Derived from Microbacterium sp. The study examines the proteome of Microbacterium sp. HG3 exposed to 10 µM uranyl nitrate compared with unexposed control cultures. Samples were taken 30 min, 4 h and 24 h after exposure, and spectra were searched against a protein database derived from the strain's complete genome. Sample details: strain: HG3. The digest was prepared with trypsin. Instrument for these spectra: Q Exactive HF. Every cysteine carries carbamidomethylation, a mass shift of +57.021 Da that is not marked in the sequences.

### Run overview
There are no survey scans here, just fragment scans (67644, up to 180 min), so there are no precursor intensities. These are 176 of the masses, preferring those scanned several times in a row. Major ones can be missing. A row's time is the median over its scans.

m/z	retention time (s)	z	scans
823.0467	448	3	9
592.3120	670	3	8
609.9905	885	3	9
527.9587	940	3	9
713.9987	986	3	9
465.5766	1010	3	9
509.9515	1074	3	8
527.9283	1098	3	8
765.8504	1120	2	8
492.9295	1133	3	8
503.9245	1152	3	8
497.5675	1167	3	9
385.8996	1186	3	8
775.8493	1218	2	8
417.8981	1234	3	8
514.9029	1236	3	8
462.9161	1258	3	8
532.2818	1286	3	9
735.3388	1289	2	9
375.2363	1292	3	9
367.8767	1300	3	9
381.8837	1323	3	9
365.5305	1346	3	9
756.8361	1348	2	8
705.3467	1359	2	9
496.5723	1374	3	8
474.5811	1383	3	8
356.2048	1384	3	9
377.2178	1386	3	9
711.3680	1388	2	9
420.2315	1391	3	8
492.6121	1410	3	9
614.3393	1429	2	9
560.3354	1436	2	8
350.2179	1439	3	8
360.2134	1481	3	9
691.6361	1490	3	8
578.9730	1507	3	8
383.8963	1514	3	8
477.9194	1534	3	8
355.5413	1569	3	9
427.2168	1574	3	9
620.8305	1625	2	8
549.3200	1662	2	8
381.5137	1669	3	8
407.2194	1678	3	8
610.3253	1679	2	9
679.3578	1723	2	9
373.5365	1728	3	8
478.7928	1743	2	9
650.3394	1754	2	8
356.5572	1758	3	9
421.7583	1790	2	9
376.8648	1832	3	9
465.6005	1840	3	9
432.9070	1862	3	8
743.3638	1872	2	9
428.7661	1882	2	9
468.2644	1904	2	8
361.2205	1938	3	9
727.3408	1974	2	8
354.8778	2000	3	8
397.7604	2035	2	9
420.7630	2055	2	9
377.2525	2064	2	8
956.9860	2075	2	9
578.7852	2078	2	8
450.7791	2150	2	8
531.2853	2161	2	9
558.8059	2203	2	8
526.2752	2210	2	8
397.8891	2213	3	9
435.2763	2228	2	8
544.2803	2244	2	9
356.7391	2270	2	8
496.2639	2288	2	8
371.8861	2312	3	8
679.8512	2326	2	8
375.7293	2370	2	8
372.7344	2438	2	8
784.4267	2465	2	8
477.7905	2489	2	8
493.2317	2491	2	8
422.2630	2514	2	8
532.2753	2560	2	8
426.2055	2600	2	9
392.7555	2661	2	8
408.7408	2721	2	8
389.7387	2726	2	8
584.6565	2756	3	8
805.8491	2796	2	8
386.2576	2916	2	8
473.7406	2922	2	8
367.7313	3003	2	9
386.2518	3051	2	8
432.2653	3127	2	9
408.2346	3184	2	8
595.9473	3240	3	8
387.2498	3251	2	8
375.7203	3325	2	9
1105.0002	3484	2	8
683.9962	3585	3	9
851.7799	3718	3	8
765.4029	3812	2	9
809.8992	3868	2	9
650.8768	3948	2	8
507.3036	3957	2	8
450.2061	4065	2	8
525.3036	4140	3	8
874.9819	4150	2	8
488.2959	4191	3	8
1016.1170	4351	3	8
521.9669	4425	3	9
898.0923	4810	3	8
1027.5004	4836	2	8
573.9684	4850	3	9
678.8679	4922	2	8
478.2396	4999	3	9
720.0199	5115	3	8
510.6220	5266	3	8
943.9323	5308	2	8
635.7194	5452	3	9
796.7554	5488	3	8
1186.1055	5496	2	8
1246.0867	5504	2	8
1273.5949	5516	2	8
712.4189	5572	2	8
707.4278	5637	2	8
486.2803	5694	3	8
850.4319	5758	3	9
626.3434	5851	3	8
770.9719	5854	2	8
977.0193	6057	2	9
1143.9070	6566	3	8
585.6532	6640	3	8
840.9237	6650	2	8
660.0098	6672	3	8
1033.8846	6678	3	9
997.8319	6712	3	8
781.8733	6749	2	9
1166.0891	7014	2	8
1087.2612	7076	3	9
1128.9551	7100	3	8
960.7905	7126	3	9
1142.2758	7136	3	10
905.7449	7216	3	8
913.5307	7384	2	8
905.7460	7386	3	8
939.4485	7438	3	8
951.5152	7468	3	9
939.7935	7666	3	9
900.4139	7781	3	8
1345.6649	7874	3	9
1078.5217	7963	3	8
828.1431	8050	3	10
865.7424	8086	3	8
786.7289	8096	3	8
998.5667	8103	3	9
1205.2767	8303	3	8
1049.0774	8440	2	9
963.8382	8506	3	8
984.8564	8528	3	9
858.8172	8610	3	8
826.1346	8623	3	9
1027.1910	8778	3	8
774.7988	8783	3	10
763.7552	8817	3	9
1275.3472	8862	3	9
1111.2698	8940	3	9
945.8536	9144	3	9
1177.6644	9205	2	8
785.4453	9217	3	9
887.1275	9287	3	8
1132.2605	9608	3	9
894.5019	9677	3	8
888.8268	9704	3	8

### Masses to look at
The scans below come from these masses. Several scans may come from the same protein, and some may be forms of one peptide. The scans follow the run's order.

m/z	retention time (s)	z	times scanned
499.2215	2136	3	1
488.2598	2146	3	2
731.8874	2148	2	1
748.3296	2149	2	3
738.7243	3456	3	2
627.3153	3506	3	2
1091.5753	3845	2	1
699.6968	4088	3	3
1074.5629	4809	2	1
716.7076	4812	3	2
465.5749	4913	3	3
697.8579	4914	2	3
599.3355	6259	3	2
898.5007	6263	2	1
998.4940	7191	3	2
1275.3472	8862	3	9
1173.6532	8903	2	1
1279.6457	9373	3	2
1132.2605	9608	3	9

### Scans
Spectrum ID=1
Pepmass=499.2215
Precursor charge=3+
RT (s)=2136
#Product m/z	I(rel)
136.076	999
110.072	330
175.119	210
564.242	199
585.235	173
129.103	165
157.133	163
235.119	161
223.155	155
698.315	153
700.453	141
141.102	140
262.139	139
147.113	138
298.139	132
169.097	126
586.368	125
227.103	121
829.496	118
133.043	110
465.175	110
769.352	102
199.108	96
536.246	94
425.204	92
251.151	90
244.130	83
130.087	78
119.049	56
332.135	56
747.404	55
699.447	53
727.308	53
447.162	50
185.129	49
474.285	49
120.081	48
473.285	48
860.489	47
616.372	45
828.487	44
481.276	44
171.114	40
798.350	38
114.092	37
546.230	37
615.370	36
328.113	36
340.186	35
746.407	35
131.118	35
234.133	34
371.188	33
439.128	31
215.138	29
Proposed peptide: HPDDVYALCYDK (99%)
From: Alpha/beta fold hydrolase (PWF71_07475, A0AAJ5VE28, Microbacterium maritypicum)
What each peak is: imm Y = 136.08; imm H = 110.07; b5+ = 564.24; y4+ = 585.24; y1-H2O+ = 129.10; internal-AL-CO = 157.13; b2+ = 235.12; y5+ = 698.32; y2+ = 262.14; y1+ = 147.11; imm C(cam) = 133.04; b4+ = 465.18; y6+ = 769.35; a5+ = 536.25; y3+ = 425.20; y2-H2O+ = 244.13; y1-NH3+ = 130.09; b3-H2O+ = 332.14; b6+ = 727.31; b4-H2O+ = 447.16; internal-AL = 185.13; b7+ = 798.35; b5-H2O+ = 546.23; internal-PDD = 328.11; internal-CYD = 439.13

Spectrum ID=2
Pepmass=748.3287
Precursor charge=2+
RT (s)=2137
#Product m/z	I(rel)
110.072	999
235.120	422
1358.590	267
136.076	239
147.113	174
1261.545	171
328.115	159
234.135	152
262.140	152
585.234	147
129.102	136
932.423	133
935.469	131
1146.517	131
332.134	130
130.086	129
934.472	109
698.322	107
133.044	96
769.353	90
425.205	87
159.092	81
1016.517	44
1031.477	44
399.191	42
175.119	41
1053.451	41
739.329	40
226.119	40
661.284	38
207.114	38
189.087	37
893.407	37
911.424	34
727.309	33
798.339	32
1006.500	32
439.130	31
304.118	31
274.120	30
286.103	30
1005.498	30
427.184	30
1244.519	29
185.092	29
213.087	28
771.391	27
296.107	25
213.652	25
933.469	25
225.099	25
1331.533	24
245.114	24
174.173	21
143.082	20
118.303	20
Same neutral mass as scan 1, in a different charge state and at about the same time. The peaks in common include that scan's b6+, b7+, y1+, y2+, y3+, y4+, y5+ and y6+.
Proposed peptide: HPDDVYALCYDK (99%)
From: Alpha/beta fold hydrolase (PWF71_07475, A0AAJ5VE28, Microbacterium maritypicum)
What each peak is: imm H = 110.07; b2+ = 235.12; y11+ = 1358.59; imm Y = 136.08; y1+ = 147.11; y10+ = 1261.55; internal-PDD = 328.12; y2+ = 262.14; y4+ = 585.23; y1-H2O+ = 129.10; y7+ = 932.42; y9+ = 1146.52; b3-H2O+ = 332.13; y1-NH3+ = 130.09; y5+ = 698.32; imm C(cam) = 133.04; y6+ = 769.35; y3+ = 425.21; y8+ = 1031.48; b9-H2O+ = 1053.45; prec-H2O++ = 739.33; internal-PDDVYA = 661.28; b8-H2O+ = 893.41; b8+ = 911.42; b6+ = 727.31; b7+ = 798.34; internal-CYD = 439.13; internal-LC = 274.12; internal-PDDV = 427.18; y10-NH3+ = 1244.52; internal-PD-CO = 185.09; internal-PD = 213.09; b11-H2O+ = 1331.53; y2-NH3+ = 245.11

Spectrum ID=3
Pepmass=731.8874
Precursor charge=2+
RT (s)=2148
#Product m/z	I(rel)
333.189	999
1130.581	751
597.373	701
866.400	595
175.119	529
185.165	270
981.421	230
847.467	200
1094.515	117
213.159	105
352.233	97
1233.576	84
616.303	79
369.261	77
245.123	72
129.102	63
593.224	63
Proposed peptide: LVRLDYSPADASR (99%)
From: Probable cytosol aminopeptidase (pepA, A0AAJ5VE59, Microbacterium maritypicum)
What each peak is: y3+ = 333.19; b10+ = 1130.58; b5+ = 597.37; y8+ = 866.40; y1+ = 175.12; a2+ = 185.17; y9+ = 981.42; b7+ = 847.47; y10+ = 1094.52; b2+ = 213.16; b3-NH3+ = 352.23; y11-NH3+ = 1233.58; y6+ = 616.30; b3+ = 369.26; y2-NH3+ = 245.12

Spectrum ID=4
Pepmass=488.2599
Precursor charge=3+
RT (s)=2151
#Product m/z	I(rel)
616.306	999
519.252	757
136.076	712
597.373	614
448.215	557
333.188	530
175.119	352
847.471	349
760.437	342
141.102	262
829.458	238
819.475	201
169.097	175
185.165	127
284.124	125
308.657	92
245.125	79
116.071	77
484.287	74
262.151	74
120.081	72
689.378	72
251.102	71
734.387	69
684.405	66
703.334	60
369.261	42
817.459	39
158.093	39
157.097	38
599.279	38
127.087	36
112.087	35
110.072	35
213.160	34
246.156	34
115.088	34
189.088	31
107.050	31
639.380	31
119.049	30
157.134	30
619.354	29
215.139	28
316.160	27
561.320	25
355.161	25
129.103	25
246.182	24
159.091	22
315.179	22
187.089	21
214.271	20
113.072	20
The same neutral mass as scan 3, at another charge and at about the same time. Recurring here: scan 3's b2+, b3+, b5+, b7+, y1+, y3+ and y6+.
Proposed peptide: LVRLDYSPADASR (99%)
From: Probable cytosol aminopeptidase (pepA, A0AAJ5VE59, Microbacterium maritypicum)
What each peak is: y6+ = 616.31; y5+ = 519.25; imm Y = 136.08; b5+ = 597.37; y4+ = 448.22; y3+ = 333.19; y1+ = 175.12; b7+ = 847.47; b6+ = 760.44; internal-PA-CO = 141.10; b7-H2O+ = 829.46; a7+ = 819.48; internal-PA = 169.10; a2+ = 185.17; internal-PAD = 284.12; y6++ = 308.66; y2-NH3+ = 245.13; internal-VRLD = 484.29; y2+ = 262.15; internal-YS = 251.10; y7+ = 703.33; b3+ = 369.26; y1-NH3+ = 158.09; y6-NH3+ = 599.28; imm R-NH3 = 112.09; b2+ = 213.16; y3-NH3+ = 316.16; internal-PADA = 355.16; y3-H2O+ = 315.18

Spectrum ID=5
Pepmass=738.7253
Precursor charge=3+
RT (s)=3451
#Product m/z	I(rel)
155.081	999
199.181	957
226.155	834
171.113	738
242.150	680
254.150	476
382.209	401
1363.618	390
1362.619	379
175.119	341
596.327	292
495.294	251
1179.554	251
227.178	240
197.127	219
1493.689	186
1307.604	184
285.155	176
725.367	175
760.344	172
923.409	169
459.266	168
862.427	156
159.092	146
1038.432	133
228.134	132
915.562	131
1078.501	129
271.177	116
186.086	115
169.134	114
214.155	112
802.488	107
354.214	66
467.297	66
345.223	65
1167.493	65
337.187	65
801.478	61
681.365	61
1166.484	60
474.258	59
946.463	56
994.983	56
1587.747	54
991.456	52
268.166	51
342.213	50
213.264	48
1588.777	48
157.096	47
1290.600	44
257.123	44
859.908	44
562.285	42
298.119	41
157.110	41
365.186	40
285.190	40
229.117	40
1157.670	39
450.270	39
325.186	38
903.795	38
Proposed peptide: LLPGVQLWQTSEHEHNGLR (55%) or LLPGVKLWQTSEHEHNGLR (20%) or LIPGVQLWQTSEHEHNGLR (10%)
From: Alpha/beta fold hydrolase (PWF71_07475, A0AAJ5VE28, Microbacterium maritypicum), if the peptide is right
What each peak is, assuming the first: a2+ = 199.18; internal-PGV = 254.15; internal-PGVQ = 382.21; y1+ = 175.12; y5+ = 596.33; internal-PGVQL = 495.29; y10+ = 1179.55; b2+ = 227.18; y12+ = 1493.69; y11+ = 1307.60; internal-GVQ = 285.16; y6+ = 725.37; y4+ = 459.27; y7+ = 862.43; imm W = 159.09; y9+ = 1078.50; y2-NH3+ = 271.18; y3+ = 345.22; y8+ = 991.46; internal-LPG = 268.17; y13-H2O+ = 1588.78; y1-H2O+ = 157.11

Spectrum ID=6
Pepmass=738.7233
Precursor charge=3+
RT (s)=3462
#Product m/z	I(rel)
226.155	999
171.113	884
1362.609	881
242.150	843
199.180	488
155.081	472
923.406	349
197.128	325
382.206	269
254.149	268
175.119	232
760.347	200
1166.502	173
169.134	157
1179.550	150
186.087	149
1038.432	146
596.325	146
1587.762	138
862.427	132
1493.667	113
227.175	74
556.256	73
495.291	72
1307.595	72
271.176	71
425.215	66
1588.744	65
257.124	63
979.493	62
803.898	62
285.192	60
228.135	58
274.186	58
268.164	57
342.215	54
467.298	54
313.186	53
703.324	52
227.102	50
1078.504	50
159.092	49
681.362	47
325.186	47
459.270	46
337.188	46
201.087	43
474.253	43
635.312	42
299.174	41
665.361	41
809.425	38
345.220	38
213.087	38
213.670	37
Proposed peptide: LLPGVQLWQTSEHEHNGLR (65%) or LIPGVQLWQTSEHEHNGLR (20%)
The I/L forms fit the peaks equally well.
From: Alpha/beta fold hydrolase (PWF71_07475, A0AAJ5VE28, Microbacterium maritypicum)
What each peak is, assuming the first: a2+ = 199.18; y1+ = 175.12; y10+ = 1179.55; y5+ = 596.33; y7+ = 862.43; y12+ = 1493.67; b2+ = 227.18; y11+ = 1307.60; y2-NH3+ = 271.18; y13-H2O+ = 1588.74; y13++ = 803.90; y9+ = 1078.50; imm W = 159.09; y4+ = 459.27; y3+ = 345.22

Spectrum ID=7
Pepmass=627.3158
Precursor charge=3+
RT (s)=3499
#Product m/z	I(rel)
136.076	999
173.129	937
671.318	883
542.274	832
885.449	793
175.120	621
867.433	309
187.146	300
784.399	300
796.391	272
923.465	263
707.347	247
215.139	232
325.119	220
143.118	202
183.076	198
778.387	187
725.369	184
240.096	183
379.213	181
Proposed peptide: EQVRPDAAQTLEYFGR (99%)
What each peak is: imm Y = 136.08; y5+ = 671.32; y4+ = 542.27; y7+ = 885.45; y1+ = 175.12; b8+ = 867.43; internal-TL-CO = 187.15; y6+ = 784.40; b7+ = 796.39; b6-H2O+ = 707.35; internal-TL = 215.14; b7-H2O+ = 778.39; b6+ = 725.37; b2-H2O+ = 240.10; y3+ = 379.21

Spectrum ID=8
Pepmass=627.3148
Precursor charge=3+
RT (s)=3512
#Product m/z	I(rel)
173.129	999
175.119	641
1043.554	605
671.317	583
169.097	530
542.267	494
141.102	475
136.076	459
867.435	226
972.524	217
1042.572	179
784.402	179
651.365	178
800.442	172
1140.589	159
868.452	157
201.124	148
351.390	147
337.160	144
Same precursor as scan 7 and at about the same time. Shared peaks include that scan's b8+, y1+, y5+ and y6+.
Proposed peptide: EQVRPDAAQTLEYFGR (90%)
What each peak is: y1+ = 175.12; y5+ = 671.32; imm Y = 136.08; b8+ = 867.44; y6+ = 784.40

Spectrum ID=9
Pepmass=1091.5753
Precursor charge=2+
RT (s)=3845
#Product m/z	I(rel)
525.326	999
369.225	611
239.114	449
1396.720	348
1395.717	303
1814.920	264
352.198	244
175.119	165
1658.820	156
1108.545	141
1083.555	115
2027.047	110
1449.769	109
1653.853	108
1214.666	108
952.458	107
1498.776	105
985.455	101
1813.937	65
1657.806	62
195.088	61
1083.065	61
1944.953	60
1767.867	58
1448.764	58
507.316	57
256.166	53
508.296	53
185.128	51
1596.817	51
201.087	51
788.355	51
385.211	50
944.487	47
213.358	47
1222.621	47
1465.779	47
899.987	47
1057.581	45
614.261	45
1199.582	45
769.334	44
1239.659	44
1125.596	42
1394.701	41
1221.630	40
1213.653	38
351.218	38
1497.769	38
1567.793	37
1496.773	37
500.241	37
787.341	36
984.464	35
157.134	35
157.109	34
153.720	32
Proposed peptide: ALAEQGFGGILGVGQGSDRPPR (90%)
From: Probable cytosol aminopeptidase (pepA, A0AAJ5VE59, Microbacterium maritypicum)
What each peak is: y4+ = 525.33; y3+ = 369.23; y3-NH3+ = 352.20; y1+ = 175.12; y11-NH3+ = 1108.55; y9-NH3+ = 952.46; b19+ = 1813.94; b18+ = 1657.81; prec-NH3++ = 1083.07; y15-NH3+ = 1448.76; y4-H2O+ = 507.32; b3+ = 256.17; y4-NH3+ = 508.30; b2+ = 185.13; internal-AE = 201.09; b4+ = 385.21; b10+ = 944.49; y15+ = 1465.78; b11+ = 1057.58; y11+ = 1125.60; y12-NH3+ = 1221.63; b13+ = 1213.65; a2+ = 157.13; y1-H2O+ = 157.11

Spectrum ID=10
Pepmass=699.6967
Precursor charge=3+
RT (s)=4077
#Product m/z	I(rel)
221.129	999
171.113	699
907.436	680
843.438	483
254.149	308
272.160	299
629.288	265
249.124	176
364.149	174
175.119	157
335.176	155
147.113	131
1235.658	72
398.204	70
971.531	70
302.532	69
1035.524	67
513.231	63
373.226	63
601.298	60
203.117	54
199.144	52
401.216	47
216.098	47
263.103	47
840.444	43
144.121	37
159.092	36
Proposed peptide: GITFDTGGLSLKPAASM[Oxidation]VGMK (90%)
From: Probable cytosol aminopeptidase (pepA, A0AAJ5VE59, Microbacterium maritypicum)
What each peak is: internal-TF-CO = 221.13; b2+ = 171.11; y9+ = 907.44; y9-CH4SO+ = 843.44; b3-H2O+ = 254.15; b3+ = 272.16; internal-TF = 249.12; internal-TFD = 364.15; y3+ = 335.18; y1+ = 147.11; y12+ = 1235.66; y10-CH4SO+ = 971.53; y10+ = 1035.52; b4-H2O+ = 401.22; internal-TGG = 216.10; internal-FD = 263.10

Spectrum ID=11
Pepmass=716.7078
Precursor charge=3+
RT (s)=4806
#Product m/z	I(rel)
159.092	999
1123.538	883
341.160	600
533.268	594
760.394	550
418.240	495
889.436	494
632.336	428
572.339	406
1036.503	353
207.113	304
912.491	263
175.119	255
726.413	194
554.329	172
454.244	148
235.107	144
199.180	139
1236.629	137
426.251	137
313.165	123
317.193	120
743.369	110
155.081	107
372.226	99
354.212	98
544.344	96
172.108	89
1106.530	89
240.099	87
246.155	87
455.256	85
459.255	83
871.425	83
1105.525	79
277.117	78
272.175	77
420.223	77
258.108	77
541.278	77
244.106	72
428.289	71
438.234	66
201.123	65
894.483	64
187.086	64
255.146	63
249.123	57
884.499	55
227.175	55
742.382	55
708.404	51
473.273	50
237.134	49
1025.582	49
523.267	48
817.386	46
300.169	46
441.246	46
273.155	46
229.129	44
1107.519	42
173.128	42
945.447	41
Proposed peptide: GSKVSIPGWISFEQVDTAAR (99%)
From: HU family DNA-binding protein (NMQ05_17290, A0ACD4B633, Microbacterium maritypicum)
What each peak is: imm W = 159.09; y10+ = 1123.54; internal-PGW = 341.16; y5+ = 533.27; y7+ = 760.39; y4+ = 418.24; y8+ = 889.44; y6+ = 632.34; b6+ = 572.34; y9+ = 1036.50; internal-SF-CO = 207.11; b9+ = 912.49; y1+ = 175.12; b8+ = 726.41; b6-H2O+ = 554.33; internal-IPGW = 454.24; internal-SF = 235.11; y11+ = 1236.63; y3+ = 317.19; y7-NH3+ = 743.37; internal-PG = 155.08; b4+ = 372.23; b4-H2O+ = 354.21; a6+ = 544.34; y10-H2O+ M+1 = 1106.53; internal-EQ-H2O = 240.10; y2+ = 246.16; b5+ = 459.26; y8-H2O+ = 871.43; y10-H2O+ = 1105.53; internal-FE = 277.12; internal-EQ = 258.11; internal-PGWIS = 541.28; internal-GW = 244.11; internal-KVSI = 428.29; internal-SI = 201.12; b9-H2O+ = 894.48; b3-H2O+ = 255.15; internal-FE-CO = 249.12; a9+ = 884.50; y7-H2O+ = 742.38; b8-H2O+ = 708.40; b10+ = 1025.58; y3-NH3+ = 300.17; b5-H2O+ = 441.25; b3+ = 273.16; y2-NH3+ = 229.13; internal-SI-CO = 173.13

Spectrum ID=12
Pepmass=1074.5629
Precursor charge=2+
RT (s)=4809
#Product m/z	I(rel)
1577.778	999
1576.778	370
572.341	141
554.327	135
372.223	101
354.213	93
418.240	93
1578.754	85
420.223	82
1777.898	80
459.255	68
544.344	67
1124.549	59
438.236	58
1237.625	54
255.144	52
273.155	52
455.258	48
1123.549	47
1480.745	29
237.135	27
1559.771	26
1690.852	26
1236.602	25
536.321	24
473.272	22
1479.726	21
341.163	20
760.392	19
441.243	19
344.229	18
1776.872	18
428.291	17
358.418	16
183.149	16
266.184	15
Same neutral mass as scan 11, at another charge and at about the same time. The peaks in common include scan 11's b3+, b4+, b5+, b6+, y4+, y7+, y10+ and y11+.
Proposed peptide: GSKVSIPGWISFEQVDTAAR (90%)
From: HU family DNA-binding protein (NMQ05_17290, A0ACD4B633, Microbacterium maritypicum)
What each peak is: y14+ = 1576.78; b6+ = 572.34; b6-H2O+ = 554.33; b4+ = 372.22; b4-H2O+ = 354.21; y4+ = 418.24; b5+ = 459.26; a6+ = 544.34; y10+ M+1 = 1124.55; b3-H2O+ = 255.14; b3+ = 273.16; y10+ = 1123.55; y14-NH3+ = 1559.77; y11+ = 1236.60; y13+ = 1479.73; internal-PGW = 341.16; y7+ = 760.39; b5-H2O+ = 441.24; a4+ = 344.23; y16+ = 1776.87

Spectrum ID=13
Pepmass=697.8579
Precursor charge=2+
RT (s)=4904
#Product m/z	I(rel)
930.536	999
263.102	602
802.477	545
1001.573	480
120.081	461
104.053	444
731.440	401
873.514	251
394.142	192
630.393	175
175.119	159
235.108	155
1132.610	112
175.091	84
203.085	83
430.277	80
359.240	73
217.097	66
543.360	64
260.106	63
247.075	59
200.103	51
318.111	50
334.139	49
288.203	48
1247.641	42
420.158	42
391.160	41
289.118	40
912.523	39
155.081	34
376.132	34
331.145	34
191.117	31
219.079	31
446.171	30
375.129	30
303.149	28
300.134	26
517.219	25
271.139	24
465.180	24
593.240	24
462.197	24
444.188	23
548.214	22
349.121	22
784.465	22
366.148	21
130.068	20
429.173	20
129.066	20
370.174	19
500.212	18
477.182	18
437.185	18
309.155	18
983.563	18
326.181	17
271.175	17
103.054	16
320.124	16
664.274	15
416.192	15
Proposed peptide: FDMAGAATSLAAIR (50%) or FDMAGAATSLAALR (50%)
The I/L forms fit the peaks equally well.
From: Probable cytosol aminopeptidase (pepA, A0AAJ5VE59, Microbacterium maritypicum)
What each peak is, assuming the first: y10+ = 930.54; b2+ = 263.10; y8+ = 802.48; y11+ = 1001.57; imm F = 120.08; imm M = 104.05; y7+ = 731.44; y9+ = 873.51; b3+ = 394.14; y6+ = 630.39; y1+ = 175.12; a2+ = 235.11; y12+ = 1132.61; internal-MA-CO = 175.09; internal-MA = 203.09; y4+ = 430.28; y3+ = 359.24; y5+ = 543.36; internal-MAG = 260.11; internal-DM = 247.08; internal-AGA = 200.10; internal-DMA = 318.11; y2+ = 288.20; y13+ = 1247.64; y10-H2O+ = 912.52; b3-H2O+ = 376.13; internal-MAGA = 331.15; internal-DM-CO = 219.08; internal-AGAA = 271.14; b4+ = 465.18; b6+ = 593.24; y8-H2O+ = 784.47; a3+ = 366.15; internal-AG = 129.07; a4+ = 437.19; y11-H2O+ = 983.56; y2-NH3+ = 271.18; b7+ = 664.27

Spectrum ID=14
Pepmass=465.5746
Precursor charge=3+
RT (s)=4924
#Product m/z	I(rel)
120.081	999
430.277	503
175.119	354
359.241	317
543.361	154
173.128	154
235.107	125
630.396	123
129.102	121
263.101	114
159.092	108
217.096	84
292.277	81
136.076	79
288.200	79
Proposed peptide: FDMAGAATSLAAIR (50%) or FDMAGAATSLAALR (50%)
The I/L forms fit the peaks equally well.
From: Probable cytosol aminopeptidase (pepA, A0AAJ5VE59, Microbacterium maritypicum)
What each peak is, assuming the first: imm F = 120.08; y4+ = 430.28; y1+ = 175.12; y3+ = 359.24; y5+ = 543.36; a2+ = 235.11; y6+ = 630.40; b2+ = 263.10; y2+ = 288.20

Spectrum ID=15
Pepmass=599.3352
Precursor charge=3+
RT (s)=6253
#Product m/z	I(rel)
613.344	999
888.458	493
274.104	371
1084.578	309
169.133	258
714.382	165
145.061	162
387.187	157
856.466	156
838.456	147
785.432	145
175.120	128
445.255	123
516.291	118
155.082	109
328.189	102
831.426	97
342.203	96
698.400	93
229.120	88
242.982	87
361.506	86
Proposed peptide: SGELVDILIAATPAAAQR (99%)
What each peak is: y6+ = 613.34; b3+ = 274.10; b2+ = 145.06; b4+ = 387.19; y9+ = 856.47; y9-H2O+ = 838.46; y8+ = 785.43; y1+ = 175.12; y4+ = 445.26; y5+ = 516.29; internal-LVD = 328.19; internal-ELV = 342.20; internal-DI = 229.12

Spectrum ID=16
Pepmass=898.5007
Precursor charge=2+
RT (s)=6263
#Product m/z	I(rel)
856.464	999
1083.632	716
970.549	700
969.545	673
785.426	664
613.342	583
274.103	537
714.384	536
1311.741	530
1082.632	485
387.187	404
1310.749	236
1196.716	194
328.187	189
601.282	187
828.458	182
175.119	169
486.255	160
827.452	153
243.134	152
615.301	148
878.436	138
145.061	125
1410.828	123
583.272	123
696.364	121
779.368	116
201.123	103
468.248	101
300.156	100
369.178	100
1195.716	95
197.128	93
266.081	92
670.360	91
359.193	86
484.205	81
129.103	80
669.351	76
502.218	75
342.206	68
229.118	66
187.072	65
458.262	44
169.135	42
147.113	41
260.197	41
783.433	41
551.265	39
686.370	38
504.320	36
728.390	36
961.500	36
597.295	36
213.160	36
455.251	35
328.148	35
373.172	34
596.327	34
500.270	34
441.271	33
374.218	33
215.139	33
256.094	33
Same neutral mass as scan 15, at another charge and at about the same time. Shared peaks include that scan's b2+, b3+, b4+, y1+, y6+, y8+ and y9+.
Proposed peptide: SGELVDILIAATPAAAQR (99%)
What each peak is: y9+ = 856.46; y10+ M+1 = 970.55; y10+ = 969.55; y8+ = 785.43; y6+ = 613.34; b3+ = 274.10; y7+ = 714.38; y11+ = 1082.63; b4+ = 387.19; y13+ = 1310.75; internal-LVD = 328.19; b6+ = 601.28; y1+ = 175.12; b5+ = 486.26; b8+ = 827.45; internal-EL = 243.13; b2+ = 145.06; b6-H2O+ = 583.27; internal-DI-CO = 201.12; b5-H2O+ = 468.25; internal-GEL = 300.16; b4-H2O+ = 369.18; y12+ = 1195.72; a4+ = 359.19; internal-DI = 229.12; internal-GE = 187.07; a5+ = 458.26; internal-LV = 213.16; internal-LVDI = 441.27; y3+ = 374.22; internal-EL-CO = 215.14; b3-H2O+ = 256.09

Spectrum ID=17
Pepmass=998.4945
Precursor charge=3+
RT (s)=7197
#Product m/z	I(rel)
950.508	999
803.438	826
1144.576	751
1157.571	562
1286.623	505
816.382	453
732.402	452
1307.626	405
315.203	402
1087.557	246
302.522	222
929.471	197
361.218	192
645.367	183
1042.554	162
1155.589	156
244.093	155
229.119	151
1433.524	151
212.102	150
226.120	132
Proposed peptide: DRGATLSDLLDELGETYGHFASGQVSVR (90%)
What each peak is: y9+ = 950.51; y8+ = 803.44; y11+ = 1144.58; b11+ = 1157.57; b12+ = 1286.62; b8+ = 816.38; y7+ = 732.40; y12+ = 1307.63; y10+ = 1087.56; b9+ = 929.47; y3+ = 361.22; y6+ = 645.37; b10+ = 1042.55; internal-DL = 229.12

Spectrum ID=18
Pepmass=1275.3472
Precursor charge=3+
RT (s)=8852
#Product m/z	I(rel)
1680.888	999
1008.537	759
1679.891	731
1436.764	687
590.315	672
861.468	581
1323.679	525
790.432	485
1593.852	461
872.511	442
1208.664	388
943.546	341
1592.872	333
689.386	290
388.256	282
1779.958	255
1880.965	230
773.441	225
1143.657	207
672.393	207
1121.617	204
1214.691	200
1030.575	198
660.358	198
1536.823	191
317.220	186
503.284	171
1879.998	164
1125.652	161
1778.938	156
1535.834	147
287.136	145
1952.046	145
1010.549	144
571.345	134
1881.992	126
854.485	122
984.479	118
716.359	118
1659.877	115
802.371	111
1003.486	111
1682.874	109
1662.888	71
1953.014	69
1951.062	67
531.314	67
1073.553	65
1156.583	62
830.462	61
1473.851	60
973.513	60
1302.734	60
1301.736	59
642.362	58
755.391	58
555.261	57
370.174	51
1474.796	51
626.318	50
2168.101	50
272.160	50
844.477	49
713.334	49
Proposed peptide: SITKTELVASIASATGQSQATVSGVLDSLFATVSDAVAK (99%)
From: HU family DNA-binding protein (NMQ05_17290, A0ACD4B633, Microbacterium maritypicum)
What each peak is: y17+ M+1 = 1680.89; y10+ = 1008.54; y17+ = 1679.89; y14+ = 1436.76; y6+ = 590.32; y9+ = 861.47; y13+ = 1323.68; y8+ = 790.43; b8+ = 872.51; y12+ = 1208.66; b9+ = 943.55; y16+ = 1592.87; y7+ = 689.39; y4+ = 388.26; b7+ = 773.44; b11+ = 1143.66; y11+ = 1121.62; b12+ = 1214.69; b10+ = 1030.58; b6+ = 660.36; y3+ = 317.22; y5+ = 503.28; y19+ = 1880.00; b11-H2O+ = 1125.65; y18+ = 1778.94; y15+ = 1535.83; internal-TGQ = 287.14; y20+ = 1951.06; b5+ = 531.31; b13+ M+1 = 1302.73; b13+ = 1301.74; b13-H2O++ = 642.36; internal-ASI = 272.16

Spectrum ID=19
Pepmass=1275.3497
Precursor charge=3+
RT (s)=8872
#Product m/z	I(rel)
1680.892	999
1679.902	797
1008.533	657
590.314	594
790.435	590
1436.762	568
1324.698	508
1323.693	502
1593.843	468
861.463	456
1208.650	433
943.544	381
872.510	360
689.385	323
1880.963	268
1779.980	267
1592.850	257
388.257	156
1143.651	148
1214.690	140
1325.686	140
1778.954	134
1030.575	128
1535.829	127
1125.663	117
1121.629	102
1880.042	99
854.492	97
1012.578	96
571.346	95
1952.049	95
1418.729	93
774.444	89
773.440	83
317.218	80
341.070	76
The same precursor as scan 18 and at about the same time. Recurring here: that scan's y11+, y12+, y13+, y14+, y15+, y16+, y17+ and y18+.
Proposed peptide: SITKTELVASIASATGQSQATVSGVLDSLFATVSDAVAK (99%)
From: HU family DNA-binding protein (NMQ05_17290, A0ACD4B633, Microbacterium maritypicum)
What each peak is: y17+ M+1 = 1680.89; y17+ = 1679.90; y10+ = 1008.53; y6+ = 590.31; y8+ = 790.44; y14+ = 1436.76; y13+ M+1 = 1324.70; y13+ = 1323.69; y16+ M+1 = 1593.84; y9+ = 861.46; y12+ = 1208.65; b9+ = 943.54; b8+ = 872.51; y7+ = 689.39; y16+ = 1592.85; y4+ = 388.26; b11+ = 1143.65; b12+ = 1214.69; y18+ = 1778.95; b10+ = 1030.58; y15+ = 1535.83; b11-H2O+ = 1125.66; y11+ = 1121.63; b8-H2O+ = 854.49; b10-H2O+ = 1012.58; b7+ = 773.44; y3+ = 317.22

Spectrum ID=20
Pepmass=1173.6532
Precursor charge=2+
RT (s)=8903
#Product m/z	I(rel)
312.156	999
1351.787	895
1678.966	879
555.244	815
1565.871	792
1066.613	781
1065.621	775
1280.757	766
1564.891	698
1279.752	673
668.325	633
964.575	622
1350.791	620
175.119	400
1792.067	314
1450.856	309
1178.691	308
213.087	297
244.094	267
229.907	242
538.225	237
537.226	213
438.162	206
Proposed peptide: ENPDVIIDVATLTGAIVAALGHR with an M+1 precursor (90%)
From: Probable cytosol aminopeptidase (pepA, A0AAJ5VE59, Microbacterium maritypicum)
What each peak is: internal-PDV = 312.16; y14+ M+1 = 1351.79; b5+ = 555.24; y11+ = 1065.62; y13+ M+1 = 1280.76; y16+ = 1564.89; y13+ = 1279.75; b6+ = 668.33; y10+ = 964.58; y14+ = 1350.79; y1+ = 175.12; y12+ = 1178.69; internal-PD = 213.09; b2+ = 244.09; b5-H2O+ M+1 = 538.23; b5-H2O+ = 537.23; b4-H2O+ = 438.16

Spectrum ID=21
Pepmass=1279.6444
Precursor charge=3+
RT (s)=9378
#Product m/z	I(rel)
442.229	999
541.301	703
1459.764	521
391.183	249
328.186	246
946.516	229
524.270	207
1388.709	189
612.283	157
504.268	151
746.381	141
Proposed peptide: DLVNVPAEWQSPAQLAQSAADSVADLDVTVEILDEK (90%)
From: Probable cytosol aminopeptidase (pepA, A0AAJ5VE59, Microbacterium maritypicum)
What each peak is: b4+ = 442.23; b5+ = 541.30; y13+ = 1459.76; y3+ = 391.18; b3+ = 328.19; y8+ = 946.52; b5-NH3+ = 524.27; y12+ = 1388.71; internal-PAEWQ = 612.28; y4+ = 504.27; y6+ = 746.38

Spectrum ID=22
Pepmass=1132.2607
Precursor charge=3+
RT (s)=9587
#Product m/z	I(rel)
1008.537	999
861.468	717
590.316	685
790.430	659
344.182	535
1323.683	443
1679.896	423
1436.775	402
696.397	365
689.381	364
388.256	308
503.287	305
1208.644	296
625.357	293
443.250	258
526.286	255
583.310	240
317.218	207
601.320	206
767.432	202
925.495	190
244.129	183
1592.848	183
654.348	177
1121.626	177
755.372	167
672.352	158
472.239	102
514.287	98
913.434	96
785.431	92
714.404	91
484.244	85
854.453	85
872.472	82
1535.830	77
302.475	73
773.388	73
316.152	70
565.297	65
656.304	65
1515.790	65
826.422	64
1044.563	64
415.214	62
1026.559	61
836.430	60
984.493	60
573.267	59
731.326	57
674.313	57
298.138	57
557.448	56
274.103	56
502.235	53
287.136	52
Against scan 18, the neutral mass is about 429.26 Da lighter. The peaks in common include that scan's y10+, y11+, y12+, y13+, y14+, y15+, y16+ and y17+. Moved by the same mass: scan 18's b7+ to 344.18 (b3+ here), b8+ to 443.25 (b4+ here), b9+ to 514.29 (b5+ here), b10+ to 601.32 (b6+ here), b11+ to 714.40 (b7+ here).
Proposed peptide: TELVASIASATGQSQATVSGVLDSLFATVSDAVAK (99%)
From: HU family DNA-binding protein (NMQ05_17290, A0ACD4B633, Microbacterium maritypicum)
What each peak is: y10+ = 1008.54; y9+ = 861.47; y6+ = 590.32; y8+ = 790.43; b3+ = 344.18; y13+ = 1323.68; y17+ = 1679.90; y14+ = 1436.78; b7-H2O+ = 696.40; y7+ = 689.38; y4+ = 388.26; y5+ = 503.29; y12+ = 1208.64; b4+ = 443.25; b6-H2O+ = 583.31; y3+ = 317.22; b6+ = 601.32; b8-H2O+ = 767.43; b10-H2O+ = 925.50; internal-VSG = 244.13; y16+ = 1592.85; y11+ = 1121.63; y7-NH3+ = 672.35; b5+ = 514.29; b8+ = 785.43; b7+ = 714.40; b9-H2O+ = 854.45; b9+ = 872.47; y15+ = 1535.83; internal-LDS = 316.15; b11+ = 1044.56; b11-H2O+ = 1026.56; internal-LDS-H2O = 298.14; internal-SDA = 274.10; internal-TGQ = 287.14

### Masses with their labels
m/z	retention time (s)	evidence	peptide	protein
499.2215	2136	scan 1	HPDDVYALCYDK	Alpha/beta fold hydrolase (A0AAJ5VE28)
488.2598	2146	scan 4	LVRLDYSPADASR	pepA
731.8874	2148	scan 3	LVRLDYSPADASR	pepA
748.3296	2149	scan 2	HPDDVYALCYDK	Alpha/beta fold hydrolase (A0AAJ5VE28)
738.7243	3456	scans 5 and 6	LLPGVQLWQTSEHEHNGLR (I or L uncertain)	Alpha/beta fold hydrolase (A0AAJ5VE28)
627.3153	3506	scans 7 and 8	EQVRPDAAQTLEYFGR	-
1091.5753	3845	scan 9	ALAEQGFGGILGVGQGSDRPPR	pepA
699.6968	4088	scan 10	GITFDTGGLSLKPAASM[Oxidation]VGMK	pepA
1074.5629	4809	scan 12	GSKVSIPGWISFEQVDTAAR	HU family DNA-binding protein (A0ACD4B633)
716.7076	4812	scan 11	GSKVSIPGWISFEQVDTAAR	HU family DNA-binding protein (A0ACD4B633)
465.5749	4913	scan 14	FDMAGAATSLAAIR (I or L uncertain)	pepA
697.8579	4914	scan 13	FDMAGAATSLAAIR (I or L uncertain)	pepA
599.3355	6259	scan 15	SGELVDILIAATPAAAQR	-
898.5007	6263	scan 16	SGELVDILIAATPAAAQR	-
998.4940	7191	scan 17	DRGATLSDLLDELGETYGHFASGQVSVR	-
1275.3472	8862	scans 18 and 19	SITKTELVASIASATGQSQATVSGVLDSLFATVSDAVAK	HU family DNA-binding protein (A0ACD4B633)
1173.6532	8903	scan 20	ENPDVIIDVATLTGAIVAALGHR with an M+1 precursor	pepA
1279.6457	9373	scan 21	DLVNVPAEWQSPAQLAQSAADSVADLDVTVEILDEK	pepA
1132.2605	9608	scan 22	TELVASIASATGQSQATVSGVLDSLFATVSDAVAK	HU family DNA-binding protein (A0ACD4B633)

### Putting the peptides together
- Scans 1, 2 and 6: 2 peptides of Alpha/beta fold hydrolase (PWF71_07475, A0AAJ5VE28, Microbacterium maritypicum). These scans cover residues 178-189 and 381-399 of its 417 residues. Scan 5 may belong here too.
- Scans 3, 4, 9, 10, 13, 14, 20 and 21: 6 peptides of Probable cytosol aminopeptidase (pepA, A0AAJ5VE59, Microbacterium maritypicum). These scans cover residues 168-238, 246-280 and 344-366 of its 490 residues.
- Scans 11, 12, 18, 19 and 22: 3 peptides of HU family DNA-binding protein (NMQ05_17290, A0ACD4B633, Microbacterium maritypicum). These scans cover residues 5-63 of its 95 residues.